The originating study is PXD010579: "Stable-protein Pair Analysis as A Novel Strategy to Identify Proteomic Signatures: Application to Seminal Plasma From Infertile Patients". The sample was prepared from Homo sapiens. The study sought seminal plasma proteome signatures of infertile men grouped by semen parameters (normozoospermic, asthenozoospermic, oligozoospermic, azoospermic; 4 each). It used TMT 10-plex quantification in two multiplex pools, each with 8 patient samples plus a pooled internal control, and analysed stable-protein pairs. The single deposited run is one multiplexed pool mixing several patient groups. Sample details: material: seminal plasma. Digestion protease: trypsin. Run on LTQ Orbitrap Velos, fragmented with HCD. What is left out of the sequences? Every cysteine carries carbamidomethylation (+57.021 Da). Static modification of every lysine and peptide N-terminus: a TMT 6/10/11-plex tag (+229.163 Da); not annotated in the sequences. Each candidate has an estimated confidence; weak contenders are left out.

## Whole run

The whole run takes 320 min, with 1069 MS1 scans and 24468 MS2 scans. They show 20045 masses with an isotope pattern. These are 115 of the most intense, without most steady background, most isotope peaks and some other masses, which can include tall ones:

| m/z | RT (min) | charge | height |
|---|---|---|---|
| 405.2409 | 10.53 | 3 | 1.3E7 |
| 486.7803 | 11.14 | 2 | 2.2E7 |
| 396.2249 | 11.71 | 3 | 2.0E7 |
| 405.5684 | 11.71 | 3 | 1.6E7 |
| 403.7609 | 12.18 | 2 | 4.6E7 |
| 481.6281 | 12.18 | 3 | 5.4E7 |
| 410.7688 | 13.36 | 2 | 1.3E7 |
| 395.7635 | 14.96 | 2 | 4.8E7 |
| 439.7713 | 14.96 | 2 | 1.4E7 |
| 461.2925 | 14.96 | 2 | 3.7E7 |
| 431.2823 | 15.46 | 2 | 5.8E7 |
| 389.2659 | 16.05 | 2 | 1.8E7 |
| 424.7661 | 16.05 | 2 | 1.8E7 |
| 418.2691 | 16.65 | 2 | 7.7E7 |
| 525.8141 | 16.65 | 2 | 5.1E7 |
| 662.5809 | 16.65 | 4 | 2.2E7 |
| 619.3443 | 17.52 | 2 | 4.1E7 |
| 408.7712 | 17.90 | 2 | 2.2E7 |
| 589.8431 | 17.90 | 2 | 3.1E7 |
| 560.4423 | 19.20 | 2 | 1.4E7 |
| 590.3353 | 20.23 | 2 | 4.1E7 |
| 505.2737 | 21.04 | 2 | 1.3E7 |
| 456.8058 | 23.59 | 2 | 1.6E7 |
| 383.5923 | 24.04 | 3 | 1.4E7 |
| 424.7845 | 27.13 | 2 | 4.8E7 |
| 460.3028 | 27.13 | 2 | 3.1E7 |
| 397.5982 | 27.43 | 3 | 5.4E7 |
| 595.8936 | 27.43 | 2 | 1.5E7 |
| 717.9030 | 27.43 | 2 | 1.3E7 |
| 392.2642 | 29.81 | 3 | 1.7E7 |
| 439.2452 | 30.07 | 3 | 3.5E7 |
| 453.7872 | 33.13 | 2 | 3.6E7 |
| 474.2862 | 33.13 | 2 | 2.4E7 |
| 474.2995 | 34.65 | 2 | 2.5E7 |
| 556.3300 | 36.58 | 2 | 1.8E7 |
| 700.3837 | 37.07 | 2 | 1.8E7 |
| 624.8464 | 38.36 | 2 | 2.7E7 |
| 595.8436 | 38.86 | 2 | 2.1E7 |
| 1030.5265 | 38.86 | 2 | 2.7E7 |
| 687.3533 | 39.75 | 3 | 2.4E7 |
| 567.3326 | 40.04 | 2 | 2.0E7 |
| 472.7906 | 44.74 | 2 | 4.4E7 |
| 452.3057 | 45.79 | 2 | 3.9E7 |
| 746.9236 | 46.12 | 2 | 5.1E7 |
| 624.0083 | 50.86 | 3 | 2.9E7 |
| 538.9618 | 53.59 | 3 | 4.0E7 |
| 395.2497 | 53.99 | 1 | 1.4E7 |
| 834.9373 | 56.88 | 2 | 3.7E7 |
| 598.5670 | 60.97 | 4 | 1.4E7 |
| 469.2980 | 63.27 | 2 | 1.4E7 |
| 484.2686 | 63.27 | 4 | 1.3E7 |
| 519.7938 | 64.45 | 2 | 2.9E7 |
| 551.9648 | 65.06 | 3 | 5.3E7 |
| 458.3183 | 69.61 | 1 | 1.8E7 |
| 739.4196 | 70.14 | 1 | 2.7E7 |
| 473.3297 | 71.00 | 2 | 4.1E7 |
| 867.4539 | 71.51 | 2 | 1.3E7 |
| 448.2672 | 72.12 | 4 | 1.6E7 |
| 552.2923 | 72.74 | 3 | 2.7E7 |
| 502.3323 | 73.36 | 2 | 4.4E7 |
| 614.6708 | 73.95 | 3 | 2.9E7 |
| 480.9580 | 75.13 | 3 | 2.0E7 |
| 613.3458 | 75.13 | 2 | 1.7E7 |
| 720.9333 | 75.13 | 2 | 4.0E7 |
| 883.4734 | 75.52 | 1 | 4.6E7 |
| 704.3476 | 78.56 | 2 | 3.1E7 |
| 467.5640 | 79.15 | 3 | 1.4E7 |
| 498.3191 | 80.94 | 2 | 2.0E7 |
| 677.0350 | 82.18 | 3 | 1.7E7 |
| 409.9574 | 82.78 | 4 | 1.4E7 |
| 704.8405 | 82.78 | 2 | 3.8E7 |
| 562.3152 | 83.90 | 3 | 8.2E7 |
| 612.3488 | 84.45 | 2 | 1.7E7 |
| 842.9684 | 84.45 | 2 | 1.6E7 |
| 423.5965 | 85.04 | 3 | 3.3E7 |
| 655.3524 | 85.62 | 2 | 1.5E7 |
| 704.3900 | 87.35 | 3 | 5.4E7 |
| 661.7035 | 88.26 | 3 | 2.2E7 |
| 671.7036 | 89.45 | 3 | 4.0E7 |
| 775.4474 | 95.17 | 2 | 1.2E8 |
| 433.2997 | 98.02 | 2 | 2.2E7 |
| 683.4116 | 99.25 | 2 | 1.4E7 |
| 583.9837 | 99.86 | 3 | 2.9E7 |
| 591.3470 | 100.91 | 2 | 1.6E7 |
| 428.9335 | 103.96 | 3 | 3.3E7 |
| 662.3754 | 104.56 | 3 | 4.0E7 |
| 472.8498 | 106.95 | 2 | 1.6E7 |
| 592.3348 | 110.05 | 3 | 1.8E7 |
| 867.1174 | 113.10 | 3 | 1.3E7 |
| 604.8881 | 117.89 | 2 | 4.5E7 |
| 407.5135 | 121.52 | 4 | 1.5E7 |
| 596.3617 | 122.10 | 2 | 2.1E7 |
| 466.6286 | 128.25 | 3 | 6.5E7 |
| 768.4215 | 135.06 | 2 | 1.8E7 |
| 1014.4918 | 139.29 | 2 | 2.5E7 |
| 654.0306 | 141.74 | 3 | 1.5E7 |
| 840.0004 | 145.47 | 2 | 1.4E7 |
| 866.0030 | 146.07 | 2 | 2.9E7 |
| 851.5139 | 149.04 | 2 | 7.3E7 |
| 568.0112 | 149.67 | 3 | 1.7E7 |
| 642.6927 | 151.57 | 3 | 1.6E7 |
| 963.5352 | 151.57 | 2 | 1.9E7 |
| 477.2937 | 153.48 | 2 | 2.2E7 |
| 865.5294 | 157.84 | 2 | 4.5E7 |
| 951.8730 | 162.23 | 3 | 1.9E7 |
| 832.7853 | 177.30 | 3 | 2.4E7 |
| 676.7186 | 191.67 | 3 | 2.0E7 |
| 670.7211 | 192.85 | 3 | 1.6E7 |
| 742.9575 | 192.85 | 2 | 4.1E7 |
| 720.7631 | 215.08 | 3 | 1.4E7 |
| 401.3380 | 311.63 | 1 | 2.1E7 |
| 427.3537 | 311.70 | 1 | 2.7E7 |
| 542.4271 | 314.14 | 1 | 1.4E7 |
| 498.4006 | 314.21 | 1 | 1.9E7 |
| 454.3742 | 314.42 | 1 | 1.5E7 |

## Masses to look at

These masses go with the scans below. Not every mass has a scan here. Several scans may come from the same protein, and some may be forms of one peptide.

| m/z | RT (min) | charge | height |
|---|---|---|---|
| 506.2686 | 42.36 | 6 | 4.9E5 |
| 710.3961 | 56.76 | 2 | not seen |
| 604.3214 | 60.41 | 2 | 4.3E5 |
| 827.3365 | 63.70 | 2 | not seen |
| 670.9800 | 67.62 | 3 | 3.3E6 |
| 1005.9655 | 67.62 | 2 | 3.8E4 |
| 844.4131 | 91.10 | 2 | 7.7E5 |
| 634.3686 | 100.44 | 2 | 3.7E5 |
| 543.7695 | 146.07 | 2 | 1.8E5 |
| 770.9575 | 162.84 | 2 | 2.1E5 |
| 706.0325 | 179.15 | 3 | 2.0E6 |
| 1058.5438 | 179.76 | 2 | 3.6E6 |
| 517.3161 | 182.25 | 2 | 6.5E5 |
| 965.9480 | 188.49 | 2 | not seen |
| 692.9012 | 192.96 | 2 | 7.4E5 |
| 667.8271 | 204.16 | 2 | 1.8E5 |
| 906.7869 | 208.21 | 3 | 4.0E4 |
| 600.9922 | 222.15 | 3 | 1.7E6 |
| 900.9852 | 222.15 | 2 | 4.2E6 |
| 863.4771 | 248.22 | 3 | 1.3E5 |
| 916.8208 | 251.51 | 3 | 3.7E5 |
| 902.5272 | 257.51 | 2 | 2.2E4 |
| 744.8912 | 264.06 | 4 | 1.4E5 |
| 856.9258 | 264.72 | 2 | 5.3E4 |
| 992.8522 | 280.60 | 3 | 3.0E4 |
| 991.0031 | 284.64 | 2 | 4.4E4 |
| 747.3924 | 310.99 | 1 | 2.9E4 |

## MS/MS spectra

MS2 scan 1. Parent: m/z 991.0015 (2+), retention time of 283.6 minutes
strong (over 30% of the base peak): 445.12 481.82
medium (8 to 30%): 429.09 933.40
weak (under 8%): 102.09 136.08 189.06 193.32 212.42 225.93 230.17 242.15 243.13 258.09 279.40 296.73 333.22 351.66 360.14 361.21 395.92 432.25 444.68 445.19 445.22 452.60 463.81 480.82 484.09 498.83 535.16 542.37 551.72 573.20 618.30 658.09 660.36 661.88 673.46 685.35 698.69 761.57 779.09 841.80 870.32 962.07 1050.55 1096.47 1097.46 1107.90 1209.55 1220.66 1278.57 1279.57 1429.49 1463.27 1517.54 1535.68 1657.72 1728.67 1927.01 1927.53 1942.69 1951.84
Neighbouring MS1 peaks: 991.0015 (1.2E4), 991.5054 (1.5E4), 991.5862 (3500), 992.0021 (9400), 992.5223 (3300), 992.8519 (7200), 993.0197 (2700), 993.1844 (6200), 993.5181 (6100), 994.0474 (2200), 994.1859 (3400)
Assignment: MPCAEDYLSVVLNQL
Match probability: 0.80
Peak identities: 136.08 (immonium Y), 230.17 (whole tag), 242.15 (y2-H2O), 243.13 (y2-NH3), 333.22 (a1), 361.21 (b1), 618.30 (b3), 933.40 (b6), 1096.47 (b7), 1097.46 (b7 isotope), 1209.55 (b8), 1278.57 (b9-H2O), 1279.57 (b9-H2O isotope)

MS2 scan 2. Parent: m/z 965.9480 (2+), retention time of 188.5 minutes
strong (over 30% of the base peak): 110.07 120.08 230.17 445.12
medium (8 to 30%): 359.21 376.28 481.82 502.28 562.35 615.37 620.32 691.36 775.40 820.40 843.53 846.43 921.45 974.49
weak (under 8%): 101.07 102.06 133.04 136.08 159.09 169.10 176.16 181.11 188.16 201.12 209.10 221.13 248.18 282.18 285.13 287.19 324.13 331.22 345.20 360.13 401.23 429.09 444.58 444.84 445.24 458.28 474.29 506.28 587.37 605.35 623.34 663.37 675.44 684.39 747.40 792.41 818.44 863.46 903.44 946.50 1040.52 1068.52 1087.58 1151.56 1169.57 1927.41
Assignment: EFNAETFTFHADIC
Match probability: 0.99
Peak identities: 102.06 (immonium E), 110.07 (immonium H), 120.08 (immonium F), 133.04 (immonium C(cam)), 230.17 (whole tag), 324.13 (internal HAD), 331.22 (a1), 359.21 (b1), 506.28 (b2), 620.32 (b3), 663.37 (a4), 691.36 (b4), 792.41 (a5), 820.40 (b5), 903.44 (b6-H2O), 921.45 (b6), 1040.52 (a7), 1068.52 (b7), 1151.56 (b8-H2O), 1169.57 (b8)

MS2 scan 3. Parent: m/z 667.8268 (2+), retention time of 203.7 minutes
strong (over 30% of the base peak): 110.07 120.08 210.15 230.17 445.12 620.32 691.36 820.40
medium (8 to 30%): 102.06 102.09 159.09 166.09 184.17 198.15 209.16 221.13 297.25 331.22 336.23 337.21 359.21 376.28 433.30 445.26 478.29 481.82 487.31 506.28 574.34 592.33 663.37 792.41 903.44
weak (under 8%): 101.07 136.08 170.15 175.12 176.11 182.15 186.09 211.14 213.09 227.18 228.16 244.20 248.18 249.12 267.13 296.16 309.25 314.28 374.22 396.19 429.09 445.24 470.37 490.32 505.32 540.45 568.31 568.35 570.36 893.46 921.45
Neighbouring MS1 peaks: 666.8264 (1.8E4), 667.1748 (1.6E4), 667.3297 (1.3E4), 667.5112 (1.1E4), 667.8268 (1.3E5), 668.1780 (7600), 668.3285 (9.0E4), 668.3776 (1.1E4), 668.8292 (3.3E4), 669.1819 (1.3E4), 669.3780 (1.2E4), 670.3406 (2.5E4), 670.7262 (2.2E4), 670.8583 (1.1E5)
Compared with scan 2, this peptide measures about 596.24 Da lighter. The peaks in common include that scan's b1, b2, b3, b4, b5 and b6.
Assignment: EFNAETFTF
Match probability: 0.99
Peak identities: 102.06 (immonium E), 120.08 (immonium F), 166.09 (y1), 230.17 (whole tag), 249.12 (y2-H2O), 267.13 (y2), 331.22 (a1), 359.21 (b1), 396.19 (y3-H2O), 478.29 (a2), 506.28 (b2), 592.33 (a3), 620.32 (b3), 663.37 (a4), 691.36 (b4), 792.41 (a5), 820.40 (b5), 893.46 (a6), 903.44 (b6-H2O), 921.45 (b6)

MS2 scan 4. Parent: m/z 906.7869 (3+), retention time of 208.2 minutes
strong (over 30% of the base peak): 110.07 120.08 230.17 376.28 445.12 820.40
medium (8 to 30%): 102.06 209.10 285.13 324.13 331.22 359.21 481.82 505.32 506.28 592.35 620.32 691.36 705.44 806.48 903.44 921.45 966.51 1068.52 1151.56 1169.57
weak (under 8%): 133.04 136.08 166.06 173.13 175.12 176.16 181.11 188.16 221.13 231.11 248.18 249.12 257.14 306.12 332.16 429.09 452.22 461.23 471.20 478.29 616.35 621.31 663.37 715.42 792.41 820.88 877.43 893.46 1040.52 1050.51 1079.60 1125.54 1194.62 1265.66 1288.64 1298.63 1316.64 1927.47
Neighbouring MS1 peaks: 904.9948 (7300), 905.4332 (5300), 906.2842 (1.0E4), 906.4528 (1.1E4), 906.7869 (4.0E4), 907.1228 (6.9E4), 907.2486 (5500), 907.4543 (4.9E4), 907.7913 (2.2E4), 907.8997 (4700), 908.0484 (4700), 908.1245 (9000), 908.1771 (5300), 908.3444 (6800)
Against scan 2, the neutral mass is about 787.46 Da heavier. The peaks in common include scan 2's b1, b2, b3, b4, b5, b6, b7 and b8.
Assignment: EFNAETFTFHADICTLSEK
Match probability: 0.99
Peak identities: 102.06 (immonium E), 110.07 (immonium H), 120.08 (immonium F), 133.04 (immonium C(cam)), 181.11 (internal HA-CO), 209.10 (internal HA), 221.13 (internal TF-CO), 230.17 (whole tag), 231.11 (internal TF-H2O), 249.12 (internal TF), 257.14 (internal FH-CO), 285.13 (internal FH), 324.13 (internal HAD), 331.22 (a1), 359.21 (b1), 376.28 (y1), 471.20 (internal FHAD), 478.29 (a2), 505.32 (y2), 506.28 (b2), 592.35 (y3), 620.32 (b3), 663.37 (a4), 691.36 (b4), 705.44 (y4), 792.41 (a5), 806.48 (y5), 820.40 (b5), 893.46 (a6), 903.44 (b6-H2O), 921.45 (b6), 966.51 (y6), 1040.52 (a7), 1050.51 (b7-H2O), 1068.52 (b7), 1079.60 (y7), 1151.56 (b8-H2O), 1169.57 (b8), 1194.62 (y8), 1265.66 (y9), 1288.64 (a9), 1298.63 (b9-H2O), 1316.64 (b9)

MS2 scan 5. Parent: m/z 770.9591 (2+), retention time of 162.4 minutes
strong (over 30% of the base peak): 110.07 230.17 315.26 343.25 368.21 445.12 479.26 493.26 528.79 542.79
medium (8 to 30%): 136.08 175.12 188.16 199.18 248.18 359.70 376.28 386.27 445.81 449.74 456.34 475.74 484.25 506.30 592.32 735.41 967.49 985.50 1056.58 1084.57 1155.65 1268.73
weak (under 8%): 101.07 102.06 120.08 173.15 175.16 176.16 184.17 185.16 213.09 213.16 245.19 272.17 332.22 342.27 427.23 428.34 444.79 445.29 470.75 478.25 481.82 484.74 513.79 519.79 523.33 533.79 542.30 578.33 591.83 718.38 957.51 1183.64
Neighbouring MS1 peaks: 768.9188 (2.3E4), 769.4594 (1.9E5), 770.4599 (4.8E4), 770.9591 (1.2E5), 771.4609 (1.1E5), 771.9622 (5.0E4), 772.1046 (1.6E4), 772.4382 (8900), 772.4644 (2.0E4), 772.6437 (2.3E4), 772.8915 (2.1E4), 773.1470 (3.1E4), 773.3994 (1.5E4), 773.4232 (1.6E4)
Assignment: RHPDYSVVLLL
Match probability: 0.99
Peak identities: 110.07 (immonium H), 136.08 (immonium Y), 230.17 (whole tag), 245.19 (y2), 386.27 (b1), 449.74 (b5²⁺), 484.25 (b6-H2O²⁺), 484.74 (b6-NH3²⁺), 493.26 (b6²⁺), 506.30 (b2-NH3), 523.33 (b2), 533.79 (b7-H2O²⁺), 542.79 (b7²⁺), 578.33 (y10²⁺), 592.32 (b8²⁺), 718.38 (b4-NH3), 735.41 (b4), 957.51 (a6), 967.49 (b6-H2O), 985.50 (b6), 1056.58 (a7), 1084.57 (b7), 1155.65 (y10), 1183.64 (b8)

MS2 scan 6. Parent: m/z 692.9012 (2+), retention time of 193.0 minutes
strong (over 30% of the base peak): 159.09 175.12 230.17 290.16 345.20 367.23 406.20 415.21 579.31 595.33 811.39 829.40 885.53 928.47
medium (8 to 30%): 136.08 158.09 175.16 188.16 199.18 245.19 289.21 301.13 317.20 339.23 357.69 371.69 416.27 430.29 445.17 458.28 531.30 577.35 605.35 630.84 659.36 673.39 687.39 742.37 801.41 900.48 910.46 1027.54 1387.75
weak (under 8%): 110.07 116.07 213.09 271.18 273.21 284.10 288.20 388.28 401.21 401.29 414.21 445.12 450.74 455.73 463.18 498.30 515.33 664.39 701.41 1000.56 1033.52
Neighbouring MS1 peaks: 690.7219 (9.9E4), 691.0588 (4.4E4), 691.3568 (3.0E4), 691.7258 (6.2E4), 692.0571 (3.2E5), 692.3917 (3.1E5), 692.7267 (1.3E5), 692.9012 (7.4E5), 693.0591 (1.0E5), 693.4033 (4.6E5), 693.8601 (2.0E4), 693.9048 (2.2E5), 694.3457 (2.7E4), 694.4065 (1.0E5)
Relative to scan 5, the neutral mass is about 156.12 Da lighter. Shared peaks include scan 5's y2. Moved by the same mass, divided by the ion's charge: scan 5's b4 to 579.31 (b3 here), b6 to 829.40 (b5 here), b6²⁺ to 415.21 (b5²⁺ here), b7 to 928.47 (b6 here), b8 to 1027.54 (b7 here).
Assignment: HPDYSVVLLL
Match probability: 0.90
Peak identities: 110.07 (immonium H), 136.08 (immonium Y), 230.17 (whole tag), 245.19 (y2), 339.23 (a1), 367.23 (b1), 406.20 (b5-H2O²⁺), 415.21 (b5²⁺), 455.73 (b6-H2O²⁺), 463.18 (internal PDYS), 579.31 (b3), 742.37 (b4), 801.41 (a5), 811.39 (b5-H2O), 829.40 (b5), 900.48 (a6), 910.46 (b6-H2O), 928.47 (b6), 1027.54 (b7)

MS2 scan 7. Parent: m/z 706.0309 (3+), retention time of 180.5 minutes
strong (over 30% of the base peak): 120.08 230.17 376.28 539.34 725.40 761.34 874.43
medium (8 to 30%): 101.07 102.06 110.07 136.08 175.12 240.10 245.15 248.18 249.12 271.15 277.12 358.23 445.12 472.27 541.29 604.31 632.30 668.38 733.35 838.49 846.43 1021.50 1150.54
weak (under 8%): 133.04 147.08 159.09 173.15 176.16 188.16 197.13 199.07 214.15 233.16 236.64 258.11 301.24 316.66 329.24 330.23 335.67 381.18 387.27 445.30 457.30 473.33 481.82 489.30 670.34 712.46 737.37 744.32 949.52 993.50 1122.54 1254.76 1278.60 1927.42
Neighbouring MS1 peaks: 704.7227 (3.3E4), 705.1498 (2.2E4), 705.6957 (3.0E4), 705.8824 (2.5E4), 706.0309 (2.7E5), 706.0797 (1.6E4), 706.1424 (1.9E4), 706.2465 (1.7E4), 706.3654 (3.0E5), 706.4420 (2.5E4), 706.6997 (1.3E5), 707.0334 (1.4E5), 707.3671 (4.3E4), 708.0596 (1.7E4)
Assignment: QNCELFEQLGEYK
Match probability: 0.99
Peak identities: 101.07 (immonium Q), 102.06 (immonium E), 120.08 (immonium F), 133.04 (immonium C(cam)), 136.08 (immonium Y), 230.17 (whole tag), 240.10 (internal EQ-H2O), 249.12 (internal FE-CO), 258.11 (internal EQ), 277.12 (internal FE), 330.23 (a1), 358.23 (b1), 376.28 (y1), 472.27 (b2), 539.34 (y2), 604.31 (a3), 632.30 (b3), 668.38 (y3), 725.40 (y4), 733.35 (a4), 744.32 (b4-NH3), 761.34 (b4), 838.49 (y5), 846.43 (a5), 874.43 (b5), 949.52 (y6-NH3), 993.50 (a6), 1021.50 (b6), 1122.54 (a7), 1150.54 (b7), 1278.60 (b8)

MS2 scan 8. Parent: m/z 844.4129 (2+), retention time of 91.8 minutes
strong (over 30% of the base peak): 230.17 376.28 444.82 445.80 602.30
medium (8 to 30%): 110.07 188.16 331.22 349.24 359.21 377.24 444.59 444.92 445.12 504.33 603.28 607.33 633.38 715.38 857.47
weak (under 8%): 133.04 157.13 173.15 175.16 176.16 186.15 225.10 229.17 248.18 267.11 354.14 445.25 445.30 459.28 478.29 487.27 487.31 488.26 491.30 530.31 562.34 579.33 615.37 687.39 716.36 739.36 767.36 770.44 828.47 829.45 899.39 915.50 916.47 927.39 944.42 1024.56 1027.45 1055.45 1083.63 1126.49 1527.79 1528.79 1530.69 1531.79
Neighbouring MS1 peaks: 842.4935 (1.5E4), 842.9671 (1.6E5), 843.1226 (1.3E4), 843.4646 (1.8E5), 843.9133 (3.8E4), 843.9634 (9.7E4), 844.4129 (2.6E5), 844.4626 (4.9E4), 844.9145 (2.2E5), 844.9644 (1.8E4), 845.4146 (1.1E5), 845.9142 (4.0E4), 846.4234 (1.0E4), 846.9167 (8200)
Assignment: FTECCQAADK
Match probability: 0.99
Peak identities: 133.04 (immonium C(cam)), 230.17 (whole tag), 349.24 (a1), 376.28 (y1), 377.24 (b1), 478.29 (b2), 491.30 (y2), 562.34 (y3), 579.33 (a3), 607.33 (b3), 615.37 (y4-H2O), 633.38 (y4), 739.36 (a4), 767.36 (b4), 899.39 (a5), 927.39 (b5), 1027.45 (a6), 1055.45 (b6), 1126.49 (b7)

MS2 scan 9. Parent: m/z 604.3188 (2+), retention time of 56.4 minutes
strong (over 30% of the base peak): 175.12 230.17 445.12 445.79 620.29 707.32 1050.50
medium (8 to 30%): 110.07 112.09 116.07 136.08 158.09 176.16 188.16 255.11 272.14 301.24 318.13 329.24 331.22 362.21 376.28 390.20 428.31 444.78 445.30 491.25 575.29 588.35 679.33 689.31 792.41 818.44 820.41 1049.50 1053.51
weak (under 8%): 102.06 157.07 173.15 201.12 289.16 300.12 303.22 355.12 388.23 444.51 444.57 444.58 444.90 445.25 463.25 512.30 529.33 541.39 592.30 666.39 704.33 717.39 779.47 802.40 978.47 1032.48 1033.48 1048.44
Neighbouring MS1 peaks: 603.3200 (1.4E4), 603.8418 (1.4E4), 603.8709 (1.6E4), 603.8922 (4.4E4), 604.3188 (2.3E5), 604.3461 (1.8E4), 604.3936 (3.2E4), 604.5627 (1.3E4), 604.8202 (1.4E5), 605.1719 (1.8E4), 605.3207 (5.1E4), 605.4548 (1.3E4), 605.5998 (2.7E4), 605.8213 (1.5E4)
Assignment: CTESLVNR
Match probability: 0.99
Peak identities: 102.06 (immonium E), 112.09 (immonium R-NH3), 158.09 (y1-NH3), 175.12 (y1), 230.17 (whole tag), 272.14 (y2-NH3), 289.16 (y2), 300.12 (internal TES-H2O), 318.13 (internal TES), 362.21 (a1), 388.23 (y3), 390.20 (b1), 463.25 (a2), 491.25 (b2), 588.35 (y5), 592.30 (a3), 620.29 (b3), 679.33 (a4), 689.31 (b4-H2O), 707.32 (b4), 717.39 (y6), 792.41 (a5), 802.40 (b5-H2O), 818.44 (y7), 820.41 (b5)

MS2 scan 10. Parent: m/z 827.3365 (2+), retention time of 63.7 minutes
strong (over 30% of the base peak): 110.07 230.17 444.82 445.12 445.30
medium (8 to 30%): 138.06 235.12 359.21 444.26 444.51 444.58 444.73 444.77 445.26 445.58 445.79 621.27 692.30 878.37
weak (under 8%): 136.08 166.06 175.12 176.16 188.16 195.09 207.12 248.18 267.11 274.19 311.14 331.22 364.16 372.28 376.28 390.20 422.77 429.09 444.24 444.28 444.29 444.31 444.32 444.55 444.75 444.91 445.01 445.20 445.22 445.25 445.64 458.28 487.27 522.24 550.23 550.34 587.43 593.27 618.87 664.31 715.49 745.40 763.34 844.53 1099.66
Assignment: CCAAADPHECYA
Match probability: 0.60
Peak identities: 110.07 (immonium H), 136.08 (immonium Y), 230.17 (whole tag), 390.20 (b1), 522.24 (a2), 550.23 (b2), 593.27 (a3), 621.27 (b3), 664.31 (a4), 692.30 (b4), 763.34 (b5), 878.37 (b6)

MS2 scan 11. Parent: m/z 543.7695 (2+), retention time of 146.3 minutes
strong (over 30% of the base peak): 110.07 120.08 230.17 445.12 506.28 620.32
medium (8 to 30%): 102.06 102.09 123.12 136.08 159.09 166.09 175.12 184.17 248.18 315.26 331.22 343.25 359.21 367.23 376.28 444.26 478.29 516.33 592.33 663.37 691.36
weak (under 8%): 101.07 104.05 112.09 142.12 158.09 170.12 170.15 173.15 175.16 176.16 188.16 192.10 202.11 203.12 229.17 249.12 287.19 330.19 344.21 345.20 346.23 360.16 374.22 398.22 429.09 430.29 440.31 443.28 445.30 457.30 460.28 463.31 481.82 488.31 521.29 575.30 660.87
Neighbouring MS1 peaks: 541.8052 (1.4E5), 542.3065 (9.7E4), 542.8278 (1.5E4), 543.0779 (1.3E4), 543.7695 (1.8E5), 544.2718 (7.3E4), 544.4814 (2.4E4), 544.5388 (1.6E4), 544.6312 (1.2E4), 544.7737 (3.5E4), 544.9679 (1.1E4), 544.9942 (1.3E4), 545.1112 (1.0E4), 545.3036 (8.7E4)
Against scan 3, this peptide measures about 248.11 Da lighter. The peaks in common include that scan's b1, b2, b3, b4 and y1.
Assignment: EFNAETF
Match probability: 0.95
Peak identities: 102.06 (immonium E), 120.08 (immonium F), 166.09 (y1), 230.17 (whole tag), 249.12 (y2-H2O), 331.22 (a1), 359.21 (b1), 478.29 (a2), 506.28 (b2), 592.33 (a3), 620.32 (b3), 663.37 (a4), 691.36 (b4)

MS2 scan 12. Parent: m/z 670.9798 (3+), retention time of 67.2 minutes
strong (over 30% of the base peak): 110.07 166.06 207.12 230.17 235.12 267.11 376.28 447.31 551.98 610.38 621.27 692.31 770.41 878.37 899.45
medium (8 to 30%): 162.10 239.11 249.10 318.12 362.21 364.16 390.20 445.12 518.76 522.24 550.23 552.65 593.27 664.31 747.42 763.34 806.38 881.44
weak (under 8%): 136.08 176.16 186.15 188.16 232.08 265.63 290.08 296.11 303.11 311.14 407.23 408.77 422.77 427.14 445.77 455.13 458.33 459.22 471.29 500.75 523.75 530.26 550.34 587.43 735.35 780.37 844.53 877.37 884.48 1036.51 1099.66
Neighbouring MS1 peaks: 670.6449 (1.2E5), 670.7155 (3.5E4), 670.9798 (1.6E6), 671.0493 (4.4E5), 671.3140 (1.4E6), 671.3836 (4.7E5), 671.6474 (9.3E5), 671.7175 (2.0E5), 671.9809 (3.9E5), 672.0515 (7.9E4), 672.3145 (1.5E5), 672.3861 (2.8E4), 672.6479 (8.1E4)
Assignment: CCAAADPHECYAK
Match probability: 0.99
Peak identities: 110.07 (immonium H), 136.08 (immonium Y), 207.12 (internal PH-CO), 230.17 (whole tag), 232.08 (internal CA), 235.12 (internal PH), 239.11 (internal HE-CO), 249.10 (internal HE-H2O), 267.11 (internal HE), 290.08 (internal EC), 303.11 (internal CAA), 362.21 (a1), 364.16 (internal PHE), 376.28 (y1), 390.20 (b1), 427.14 (internal HEC), 447.31 (y2), 518.76 (y6²⁺), 522.24 (a2), 550.23 (b2), 593.27 (a3), 610.38 (y3), 621.27 (b3), 664.31 (a4), 692.31 (b4), 735.35 (a5), 763.34 (b5), 770.41 (y4), 878.37 (b6), 881.44 (y5-H2O), 899.45 (y5), 1036.51 (y6)

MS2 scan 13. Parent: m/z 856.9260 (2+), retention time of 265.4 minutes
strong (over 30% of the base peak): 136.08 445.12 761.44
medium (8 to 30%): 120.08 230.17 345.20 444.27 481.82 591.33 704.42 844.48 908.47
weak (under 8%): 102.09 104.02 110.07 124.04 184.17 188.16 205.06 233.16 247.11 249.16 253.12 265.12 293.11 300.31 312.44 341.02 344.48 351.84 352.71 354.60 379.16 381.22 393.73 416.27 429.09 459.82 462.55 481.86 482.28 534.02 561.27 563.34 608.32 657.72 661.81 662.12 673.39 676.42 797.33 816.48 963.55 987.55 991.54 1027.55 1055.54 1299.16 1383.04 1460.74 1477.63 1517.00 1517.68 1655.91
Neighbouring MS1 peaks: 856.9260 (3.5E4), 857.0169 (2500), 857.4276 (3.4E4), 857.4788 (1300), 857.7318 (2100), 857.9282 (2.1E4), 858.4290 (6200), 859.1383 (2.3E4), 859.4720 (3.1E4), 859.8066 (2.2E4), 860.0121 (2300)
Assignment: DVFLGM[+15.9949]FLYEYA
Match probability: 0.99
Peak identities: 120.08 (immonium F), 136.08 (immonium Y), 205.06 (internal GM[+15.9949]), 230.17 (whole tag), 253.12 (y2), 265.12 (internal YE-CO), 293.11 (internal YE), 345.20 (b1), 416.27 (a2), 444.27 (b2), 563.34 (a3), 591.33 (b3), 676.42 (a4), 704.42 (b4), 761.44 (b5), 844.48 (b6-CH4SO), 908.47 (b6), 991.54 (b7-CH4SO), 1027.55 (a7), 1055.54 (b7), 1460.74 (b10)

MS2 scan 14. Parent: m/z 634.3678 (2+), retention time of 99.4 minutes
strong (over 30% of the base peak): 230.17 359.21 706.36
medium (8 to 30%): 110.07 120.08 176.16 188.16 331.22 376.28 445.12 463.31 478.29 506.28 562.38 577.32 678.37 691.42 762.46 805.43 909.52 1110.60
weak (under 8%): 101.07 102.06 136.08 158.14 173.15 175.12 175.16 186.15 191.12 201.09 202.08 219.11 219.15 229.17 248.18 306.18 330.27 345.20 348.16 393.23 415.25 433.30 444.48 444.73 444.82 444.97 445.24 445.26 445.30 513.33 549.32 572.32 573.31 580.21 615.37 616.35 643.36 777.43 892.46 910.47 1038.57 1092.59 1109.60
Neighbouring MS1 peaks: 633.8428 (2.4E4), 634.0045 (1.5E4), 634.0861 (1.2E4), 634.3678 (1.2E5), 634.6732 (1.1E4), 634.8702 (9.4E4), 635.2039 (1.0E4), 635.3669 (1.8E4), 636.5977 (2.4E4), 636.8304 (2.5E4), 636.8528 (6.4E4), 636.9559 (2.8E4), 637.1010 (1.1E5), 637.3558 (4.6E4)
Assignment: EFAEVSK
Match probability: 0.99
Peak identities: 102.06 (immonium E), 120.08 (immonium F), 191.12 (internal FA-CO), 201.09 (internal AE), 219.11 (internal FA), 230.17 (whole tag), 331.22 (a1), 348.16 (internal FAE), 359.21 (b1), 376.28 (y1), 445.30 (y2-H2O), 463.31 (y2), 478.29 (a2), 506.28 (b2), 549.32 (a3), 562.38 (y3), 577.32 (b3), 678.37 (a4), 691.42 (y4), 706.36 (b4), 762.46 (y5), 777.43 (a5), 805.43 (b5), 892.46 (b6), 909.52 (y6)

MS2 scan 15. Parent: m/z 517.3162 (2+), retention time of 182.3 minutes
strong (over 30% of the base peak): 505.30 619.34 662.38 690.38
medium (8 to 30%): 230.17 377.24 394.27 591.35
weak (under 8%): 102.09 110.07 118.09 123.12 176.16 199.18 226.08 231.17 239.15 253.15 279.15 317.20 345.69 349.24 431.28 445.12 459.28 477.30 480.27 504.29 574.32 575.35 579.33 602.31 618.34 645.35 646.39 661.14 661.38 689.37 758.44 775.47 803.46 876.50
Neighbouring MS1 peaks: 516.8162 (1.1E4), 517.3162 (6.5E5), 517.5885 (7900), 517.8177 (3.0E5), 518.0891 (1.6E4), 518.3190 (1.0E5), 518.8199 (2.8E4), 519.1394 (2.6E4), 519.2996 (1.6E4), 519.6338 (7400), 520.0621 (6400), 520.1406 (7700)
Assignment: FQNALLV
Match probability: 0.85
Also possible: FQNALIV (0.15)
Mass alone cannot separate the I and L versions.
Peak identities (best match): 118.09 (y1), 230.17 (whole tag), 231.17 (y2), 349.24 (a1), 377.24 (b1), 477.30 (a2), 505.30 (b2), 591.35 (a3), 602.31 (b3-NH3), 619.34 (b3), 662.38 (a4), 690.38 (b4), 775.47 (a5), 803.46 (b5)

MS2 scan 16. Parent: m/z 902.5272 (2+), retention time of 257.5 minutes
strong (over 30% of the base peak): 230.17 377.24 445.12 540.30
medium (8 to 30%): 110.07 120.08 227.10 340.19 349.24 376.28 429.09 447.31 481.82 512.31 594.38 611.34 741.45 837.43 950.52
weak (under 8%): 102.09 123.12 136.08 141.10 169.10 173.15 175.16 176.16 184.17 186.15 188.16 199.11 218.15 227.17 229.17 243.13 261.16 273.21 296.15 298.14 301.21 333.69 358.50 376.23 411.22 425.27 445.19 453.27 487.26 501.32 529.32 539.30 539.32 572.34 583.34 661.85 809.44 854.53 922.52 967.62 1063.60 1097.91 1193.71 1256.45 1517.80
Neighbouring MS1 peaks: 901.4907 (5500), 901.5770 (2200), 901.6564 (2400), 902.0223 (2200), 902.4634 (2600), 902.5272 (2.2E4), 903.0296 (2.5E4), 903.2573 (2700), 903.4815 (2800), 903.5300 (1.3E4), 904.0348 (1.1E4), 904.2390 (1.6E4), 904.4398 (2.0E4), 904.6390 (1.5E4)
Assignment: FYAPELLFFAK
Match probability: 0.99
Peak identities: 120.08 (immonium F), 136.08 (immonium Y), 141.10 (internal AP-CO), 169.10 (internal AP), 199.11 (internal PE-CO), 227.10 (internal PE), 227.17 (internal LL), 230.17 (whole tag), 243.13 (internal EL), 261.16 (internal LF), 298.14 (internal APE), 340.19 (internal PEL), 349.24 (a1), 376.28 (y1), 377.24 (b1), 411.22 (internal APEL), 447.31 (y2), 453.27 (internal PELL), 512.31 (a2), 540.30 (b2), 583.34 (a3), 594.38 (y3), 611.34 (b3), 741.45 (y4), 809.44 (a5), 837.43 (b5), 854.53 (y5), 922.52 (a6), 950.52 (b6), 967.62 (y6), 1063.60 (b7), 1193.71 (y8)

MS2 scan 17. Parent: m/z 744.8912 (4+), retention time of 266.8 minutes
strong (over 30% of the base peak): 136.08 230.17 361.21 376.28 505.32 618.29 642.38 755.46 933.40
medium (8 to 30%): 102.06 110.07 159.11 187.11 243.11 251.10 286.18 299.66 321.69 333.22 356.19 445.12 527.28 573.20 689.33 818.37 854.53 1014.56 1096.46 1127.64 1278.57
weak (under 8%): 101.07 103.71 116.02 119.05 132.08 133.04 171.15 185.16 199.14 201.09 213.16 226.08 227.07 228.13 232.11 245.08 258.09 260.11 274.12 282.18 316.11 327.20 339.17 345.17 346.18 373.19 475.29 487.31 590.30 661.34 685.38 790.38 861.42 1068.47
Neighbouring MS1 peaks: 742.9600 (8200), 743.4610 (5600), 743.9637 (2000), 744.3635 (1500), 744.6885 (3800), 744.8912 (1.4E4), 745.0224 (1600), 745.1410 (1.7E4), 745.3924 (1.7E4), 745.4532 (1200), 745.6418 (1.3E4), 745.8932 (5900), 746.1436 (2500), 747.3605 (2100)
Assignment: MPCAEDYLSVVLNQLCVLHEK
Match probability: 0.99
Peak identities: 101.07 (immonium Q), 102.06 (immonium E), 110.07 (immonium H), 133.04 (immonium C(cam)), 136.08 (immonium Y), 159.11 (internal SV-CO), 171.15 (internal VV-CO), 185.16 (internal VL-CO), 187.11 (internal SV), 199.14 (internal VV), 201.09 (internal AE), 213.16 (internal VL), 227.07 (internal ED-H2O), 228.13 (internal LN), 230.17 (whole tag), 232.11 (internal CV-CO), 243.11 (internal NQ), 245.08 (internal ED), 258.09 (internal PC), 260.11 (internal CV), 274.12 (internal LC), 286.18 (internal SVV), 316.11 (internal AED), 321.69 (y3²⁺), 327.20 (internal VLN), 333.22 (a1), 356.19 (internal LNQ), 361.21 (b1), 373.19 (internal LCV), 376.28 (y1), 487.31 (y2-H2O), 505.32 (y2), 573.20 (internal PCAED), 590.30 (a3), 618.29 (b3), 642.38 (y3), 661.34 (a4), 685.38 (y9²⁺), 689.33 (b4), 755.46 (y4), 790.38 (a5), 818.37 (b5), 854.53 (y5), 933.40 (b6), 1014.56 (y6), 1068.47 (a7), 1096.46 (b7), 1127.64 (y7), 1278.57 (b9-H2O)

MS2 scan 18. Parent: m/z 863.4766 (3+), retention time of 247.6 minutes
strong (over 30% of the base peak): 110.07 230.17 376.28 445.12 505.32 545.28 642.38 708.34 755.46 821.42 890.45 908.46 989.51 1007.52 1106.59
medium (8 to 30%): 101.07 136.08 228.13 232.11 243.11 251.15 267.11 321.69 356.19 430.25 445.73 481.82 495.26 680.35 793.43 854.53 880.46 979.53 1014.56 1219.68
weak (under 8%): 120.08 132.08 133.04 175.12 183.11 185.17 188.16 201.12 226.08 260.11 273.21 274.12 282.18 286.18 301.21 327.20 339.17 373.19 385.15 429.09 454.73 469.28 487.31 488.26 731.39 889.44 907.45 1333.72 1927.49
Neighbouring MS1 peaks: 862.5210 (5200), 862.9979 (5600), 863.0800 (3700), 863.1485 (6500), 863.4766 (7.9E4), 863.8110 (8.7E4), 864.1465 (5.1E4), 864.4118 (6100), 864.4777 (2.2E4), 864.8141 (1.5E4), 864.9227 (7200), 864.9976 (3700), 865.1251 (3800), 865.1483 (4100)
Against scan 17, the neutral mass is about 388.13 Da lighter. Shared peaks include scan 17's y1, y2, y3, y3²⁺, y4, y5 and y6. Shifted by that mass: that scan's b4 to 301.21 (b1 here), b5 to 430.25 (b2 here), b6 to 545.28 (b3 here), b7 to 708.34 (b4 here).
Assignment: AEDYLSVVLNQLCVLHEK
Match probability: 0.99
Peak identities: 101.07 (immonium Q), 110.07 (immonium H), 133.04 (immonium C(cam)), 136.08 (immonium Y), 183.11 (internal LS-H2O), 201.12 (internal LS), 228.13 (internal LN), 230.17 (whole tag), 232.11 (internal CV-CO), 243.11 (internal NQ), 251.15 (internal LH), 260.11 (internal CV), 267.11 (internal HE), 273.21 (a1), 274.12 (internal LC), 286.18 (internal SVV), 301.21 (b1), 321.69 (y3²⁺), 327.20 (internal VLN), 356.19 (internal LNQ), 373.19 (internal LCV), 376.28 (y1), 430.25 (b2), 469.28 (internal LNQL), 487.31 (y2-H2O), 505.32 (y2), 545.28 (b3), 642.38 (y3), 680.35 (a4), 708.34 (b4), 755.46 (y4), 793.43 (a5), 821.42 (b5), 854.53 (y5), 880.46 (a6), 890.45 (b6-H2O), 908.46 (b6), 979.53 (a7), 989.51 (b7-H2O), 1007.52 (b7), 1014.56 (y6), 1106.59 (b8), 1219.68 (b9), 1333.72 (b10)

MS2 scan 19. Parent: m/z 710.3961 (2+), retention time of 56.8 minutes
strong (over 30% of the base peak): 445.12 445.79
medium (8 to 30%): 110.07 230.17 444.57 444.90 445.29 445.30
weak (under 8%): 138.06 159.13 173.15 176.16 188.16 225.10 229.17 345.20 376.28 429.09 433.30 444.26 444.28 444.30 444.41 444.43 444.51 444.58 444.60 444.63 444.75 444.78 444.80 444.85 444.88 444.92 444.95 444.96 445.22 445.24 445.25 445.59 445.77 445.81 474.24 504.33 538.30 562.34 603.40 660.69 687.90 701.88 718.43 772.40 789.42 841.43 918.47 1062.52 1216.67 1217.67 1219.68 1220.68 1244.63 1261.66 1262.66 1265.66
Assignment: DELRDEGK
Match probability: 0.55
Peak identities: 230.17 (whole tag), 345.20 (b1), 376.28 (y1), 433.30 (y2), 474.24 (b2), 538.30 (y7²⁺), 562.34 (y3), 701.88 (p-NH3²⁺), 841.43 (b5-NH3)

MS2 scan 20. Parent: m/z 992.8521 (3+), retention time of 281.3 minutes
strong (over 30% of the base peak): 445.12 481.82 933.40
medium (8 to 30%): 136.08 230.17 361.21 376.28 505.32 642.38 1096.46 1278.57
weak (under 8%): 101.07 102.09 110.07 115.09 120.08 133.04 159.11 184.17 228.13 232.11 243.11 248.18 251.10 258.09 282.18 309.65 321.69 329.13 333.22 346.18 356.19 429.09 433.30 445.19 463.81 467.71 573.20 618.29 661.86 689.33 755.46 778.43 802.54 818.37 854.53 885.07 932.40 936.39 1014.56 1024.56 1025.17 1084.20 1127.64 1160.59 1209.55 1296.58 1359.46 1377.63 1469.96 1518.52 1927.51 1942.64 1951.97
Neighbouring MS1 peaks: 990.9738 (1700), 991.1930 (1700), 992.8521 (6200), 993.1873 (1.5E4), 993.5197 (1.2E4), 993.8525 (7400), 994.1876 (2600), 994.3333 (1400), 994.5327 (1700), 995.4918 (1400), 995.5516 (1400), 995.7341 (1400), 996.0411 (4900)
The same neutral mass as scan 17, in a different charge state, but 15 min later. Shared peaks include that scan's y1, y2, y3, y3²⁺, y4, y5, y6 and y7.
Assignment: MPCAEDYLSVVLNQLCVLHEK
Match probability: 0.99
Peak identities: 101.07 (immonium Q), 110.07 (immonium H), 133.04 (immonium C(cam)), 136.08 (immonium Y), 228.13 (internal LN), 230.17 (whole tag), 243.11 (internal NQ), 258.09 (internal PC), 321.69 (y3²⁺), 329.13 (internal PCA), 333.22 (a1), 356.19 (internal LNQ), 361.21 (b1), 376.28 (y1), 505.32 (y2), 573.20 (internal PCAED), 618.29 (b3), 642.38 (y3), 689.33 (b4), 755.46 (y4), 818.37 (b5), 854.53 (y5), 933.40 (b6), 1014.56 (y6), 1096.46 (b7), 1127.64 (y7), 1209.55 (b8), 1278.57 (b9-H2O), 1296.58 (b9), 1377.63 (b10-H2O)

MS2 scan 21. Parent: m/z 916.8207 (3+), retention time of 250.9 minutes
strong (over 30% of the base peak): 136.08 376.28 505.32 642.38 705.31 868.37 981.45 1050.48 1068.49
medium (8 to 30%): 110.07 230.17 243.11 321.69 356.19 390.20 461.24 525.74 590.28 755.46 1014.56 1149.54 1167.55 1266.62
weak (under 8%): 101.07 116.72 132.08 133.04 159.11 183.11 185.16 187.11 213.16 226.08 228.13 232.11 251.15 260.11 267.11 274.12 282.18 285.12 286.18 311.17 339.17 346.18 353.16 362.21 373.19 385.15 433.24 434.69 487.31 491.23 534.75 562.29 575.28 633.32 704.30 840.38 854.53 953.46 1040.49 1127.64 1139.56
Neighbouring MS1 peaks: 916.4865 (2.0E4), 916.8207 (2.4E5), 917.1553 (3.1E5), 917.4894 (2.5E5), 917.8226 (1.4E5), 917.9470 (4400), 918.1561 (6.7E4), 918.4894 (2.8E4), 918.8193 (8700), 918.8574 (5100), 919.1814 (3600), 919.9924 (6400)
Against scan 18, this peptide measures about 160.03 Da heavier. Shared peaks include that scan's y1, y2, y3, y3²⁺, y4, y5 and y6. Moved by the same mass: that scan's b1 to 461.24 (b2 here), b2 to 590.28 (b3 here), b3 to 705.31 (b4 here), b4 to 868.37 (b5 here), b5 to 981.45 (b6 here).
Assignment: CAEDYLSVVLNQLCVLHEK
Match probability: 0.99
Peak identities: 101.07 (immonium Q), 110.07 (immonium H), 133.04 (immonium C(cam)), 136.08 (immonium Y), 159.11 (internal SV-CO), 185.16 (internal VL-CO), 187.11 (internal SV), 213.16 (internal VL), 228.13 (internal LN), 230.17 (whole tag), 232.11 (internal CV-CO), 243.11 (internal NQ), 251.15 (internal LH), 260.11 (internal CV), 267.11 (internal HE), 274.12 (internal LC), 286.18 (internal SVV), 321.69 (y3²⁺), 356.19 (internal LNQ), 362.21 (a1), 373.19 (internal LCV), 376.28 (y1), 390.20 (b1), 433.24 (a2), 461.24 (b2), 487.31 (y2-H2O), 505.32 (y2), 562.29 (a3), 590.28 (b3), 642.38 (y3), 705.31 (b4), 755.46 (y4), 840.38 (a5), 854.53 (y5), 868.37 (b5), 953.46 (a6), 981.45 (b6), 1014.56 (y6), 1040.49 (a7), 1050.48 (b7-H2O), 1068.49 (b7), 1127.64 (y7), 1139.56 (a8), 1149.54 (b8-H2O), 1167.55 (b8), 1266.62 (b9)

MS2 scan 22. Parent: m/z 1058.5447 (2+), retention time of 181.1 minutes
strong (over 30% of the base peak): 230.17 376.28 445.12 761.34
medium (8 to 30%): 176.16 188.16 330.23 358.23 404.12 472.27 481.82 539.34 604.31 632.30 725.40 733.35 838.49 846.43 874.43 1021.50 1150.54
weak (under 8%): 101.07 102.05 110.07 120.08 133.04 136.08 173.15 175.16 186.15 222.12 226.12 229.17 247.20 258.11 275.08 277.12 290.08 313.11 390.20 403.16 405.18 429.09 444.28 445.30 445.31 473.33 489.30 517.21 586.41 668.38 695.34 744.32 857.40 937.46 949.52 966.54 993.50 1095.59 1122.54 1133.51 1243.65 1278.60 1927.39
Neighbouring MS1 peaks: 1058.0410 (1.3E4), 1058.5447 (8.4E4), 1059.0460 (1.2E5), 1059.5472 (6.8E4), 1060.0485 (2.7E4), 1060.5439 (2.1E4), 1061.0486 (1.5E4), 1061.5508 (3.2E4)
Same neutral mass as scan 7, in a different charge state. Shared peaks include scan 7's b6, b7, b8, y1, y2, y3, y4 and y5.
Assignment: QNCELFEQLGEYK
Match probability: 0.99
Peak identities: 101.07 (immonium Q), 102.05 (immonium E), 120.08 (immonium F), 133.04 (immonium C(cam)), 136.08 (immonium Y), 230.17 (whole tag), 258.11 (internal EQ), 275.08 (internal NC), 277.12 (internal FE), 290.08 (internal CE), 330.23 (a1), 358.23 (b1), 376.28 (y1), 390.20 (internal ELF), 403.16 (internal CEL), 404.12 (internal NCE), 405.18 (internal FEQ), 444.28 (a2), 472.27 (b2), 517.21 (internal NCEL), 539.34 (y2), 604.31 (a3), 632.30 (b3), 668.38 (y3), 725.40 (y4), 733.35 (a4), 744.32 (b4-NH3), 761.34 (b4), 838.49 (y5), 846.43 (a5), 857.40 (b5-NH3), 874.43 (b5), 949.52 (y6-NH3), 966.54 (y6), 993.50 (a6), 1021.50 (b6), 1095.59 (y7), 1122.54 (a7), 1133.51 (b7-NH3), 1150.54 (b7), 1278.60 (b8)

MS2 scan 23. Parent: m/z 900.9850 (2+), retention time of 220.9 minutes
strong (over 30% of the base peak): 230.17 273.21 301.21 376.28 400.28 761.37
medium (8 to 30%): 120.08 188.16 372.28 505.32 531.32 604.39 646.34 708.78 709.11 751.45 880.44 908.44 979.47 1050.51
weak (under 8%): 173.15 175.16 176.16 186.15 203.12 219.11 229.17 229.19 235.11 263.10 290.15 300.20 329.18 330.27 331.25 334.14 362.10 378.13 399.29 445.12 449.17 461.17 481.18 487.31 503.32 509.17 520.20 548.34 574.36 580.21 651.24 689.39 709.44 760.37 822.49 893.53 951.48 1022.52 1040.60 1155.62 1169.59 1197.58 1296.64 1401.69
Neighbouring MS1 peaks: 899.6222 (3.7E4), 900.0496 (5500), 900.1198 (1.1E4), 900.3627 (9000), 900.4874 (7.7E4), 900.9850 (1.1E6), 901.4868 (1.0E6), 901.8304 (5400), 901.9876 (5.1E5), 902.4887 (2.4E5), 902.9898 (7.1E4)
Assignment: AVMDDFAAFVEK
Match probability: 0.99
Peak identities: 120.08 (immonium F), 219.11 (internal FA), 230.17 (whole tag), 235.11 (internal DF-CO), 263.10 (internal DF), 273.21 (a1), 290.15 (internal FAA), 301.21 (b1), 334.14 (internal DFA), 362.10 (internal MDD), 372.28 (a2), 376.28 (y1), 378.13 (internal DDF), 400.28 (b2), 449.17 (internal DDFA), 461.17 (internal VMDD), 487.31 (y2-H2O), 503.32 (a3), 505.32 (y2), 509.17 (internal MDDF), 531.32 (b3), 604.39 (y3), 646.34 (b4), 751.45 (y4), 761.37 (b5), 822.49 (y5), 880.44 (a6), 893.53 (y6), 908.44 (b6), 951.48 (a7), 979.47 (b7), 1022.52 (a8), 1040.60 (y7), 1050.51 (b8), 1155.62 (y8), 1169.59 (a9), 1197.58 (b9), 1296.64 (b10), 1401.69 (y10)

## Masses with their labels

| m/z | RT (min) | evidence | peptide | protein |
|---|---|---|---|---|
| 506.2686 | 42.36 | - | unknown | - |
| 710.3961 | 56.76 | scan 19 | DELRDEGK (uncertain) | ALB, if the peptide is right |
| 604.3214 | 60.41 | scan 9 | CTESLVNR | ALB |
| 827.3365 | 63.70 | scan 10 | CCAAADPHECYA (uncertain) | ALB, if the peptide is right |
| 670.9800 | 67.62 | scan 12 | CCAAADPHECYAK | ALB |
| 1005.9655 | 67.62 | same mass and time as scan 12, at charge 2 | CCAAADPHECYAK | ALB |
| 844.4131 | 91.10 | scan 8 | FTECCQAADK | ALB |
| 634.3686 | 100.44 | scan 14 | EFAEVSK | ALB |
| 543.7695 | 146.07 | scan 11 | EFNAETF | ALB |
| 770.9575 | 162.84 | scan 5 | RHPDYSVVLLL | ALB |
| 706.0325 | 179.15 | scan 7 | QNCELFEQLGEYK | ALB |
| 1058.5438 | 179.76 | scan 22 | QNCELFEQLGEYK | ALB |
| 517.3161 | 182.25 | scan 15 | FQNALLV | ALB |
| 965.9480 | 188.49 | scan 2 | EFNAETFTFHADIC | ALB |
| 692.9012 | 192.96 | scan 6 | HPDYSVVLLL | ALB |
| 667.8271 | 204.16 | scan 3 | EFNAETFTF | ALB |
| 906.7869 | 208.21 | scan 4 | EFNAETFTFHADICTLSEK | ALB |
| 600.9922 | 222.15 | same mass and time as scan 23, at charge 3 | AVMDDFAAFVEK | ALB |
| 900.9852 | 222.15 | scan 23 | AVMDDFAAFVEK | ALB |
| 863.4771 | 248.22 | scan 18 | AEDYLSVVLNQLCVLHEK | ALB |
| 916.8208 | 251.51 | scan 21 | CAEDYLSVVLNQLCVLHEK | ALB |
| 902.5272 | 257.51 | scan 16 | FYAPELLFFAK | ALB |
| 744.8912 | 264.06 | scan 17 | MPCAEDYLSVVLNQLCVLHEK | ALB |
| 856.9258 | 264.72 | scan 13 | DVFLGM[+15.9949]FLYEYA | ALB |
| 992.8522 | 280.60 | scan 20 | MPCAEDYLSVVLNQLCVLHEK | ALB |
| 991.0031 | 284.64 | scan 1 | MPCAEDYLSVVLNQL (uncertain) | ALB, if the peptide is right |
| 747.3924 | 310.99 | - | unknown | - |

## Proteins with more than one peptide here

- Scans 2, 3, 4, 5, 6, 7, 8, 9, 11, 12, 13, 14, 15, 16, 17, 18, 20, 21, 22 and 23: 18 peptides of Albumin (ALB, P02768). These scans cover residues 173-183, 189-198, 251-257, 348-359, 361-371, 384-396, 414-433, 470-490, 501-508, 525-543 and 570-581 of its 609 residues. Scans 1, 10 and 19 may belong here too.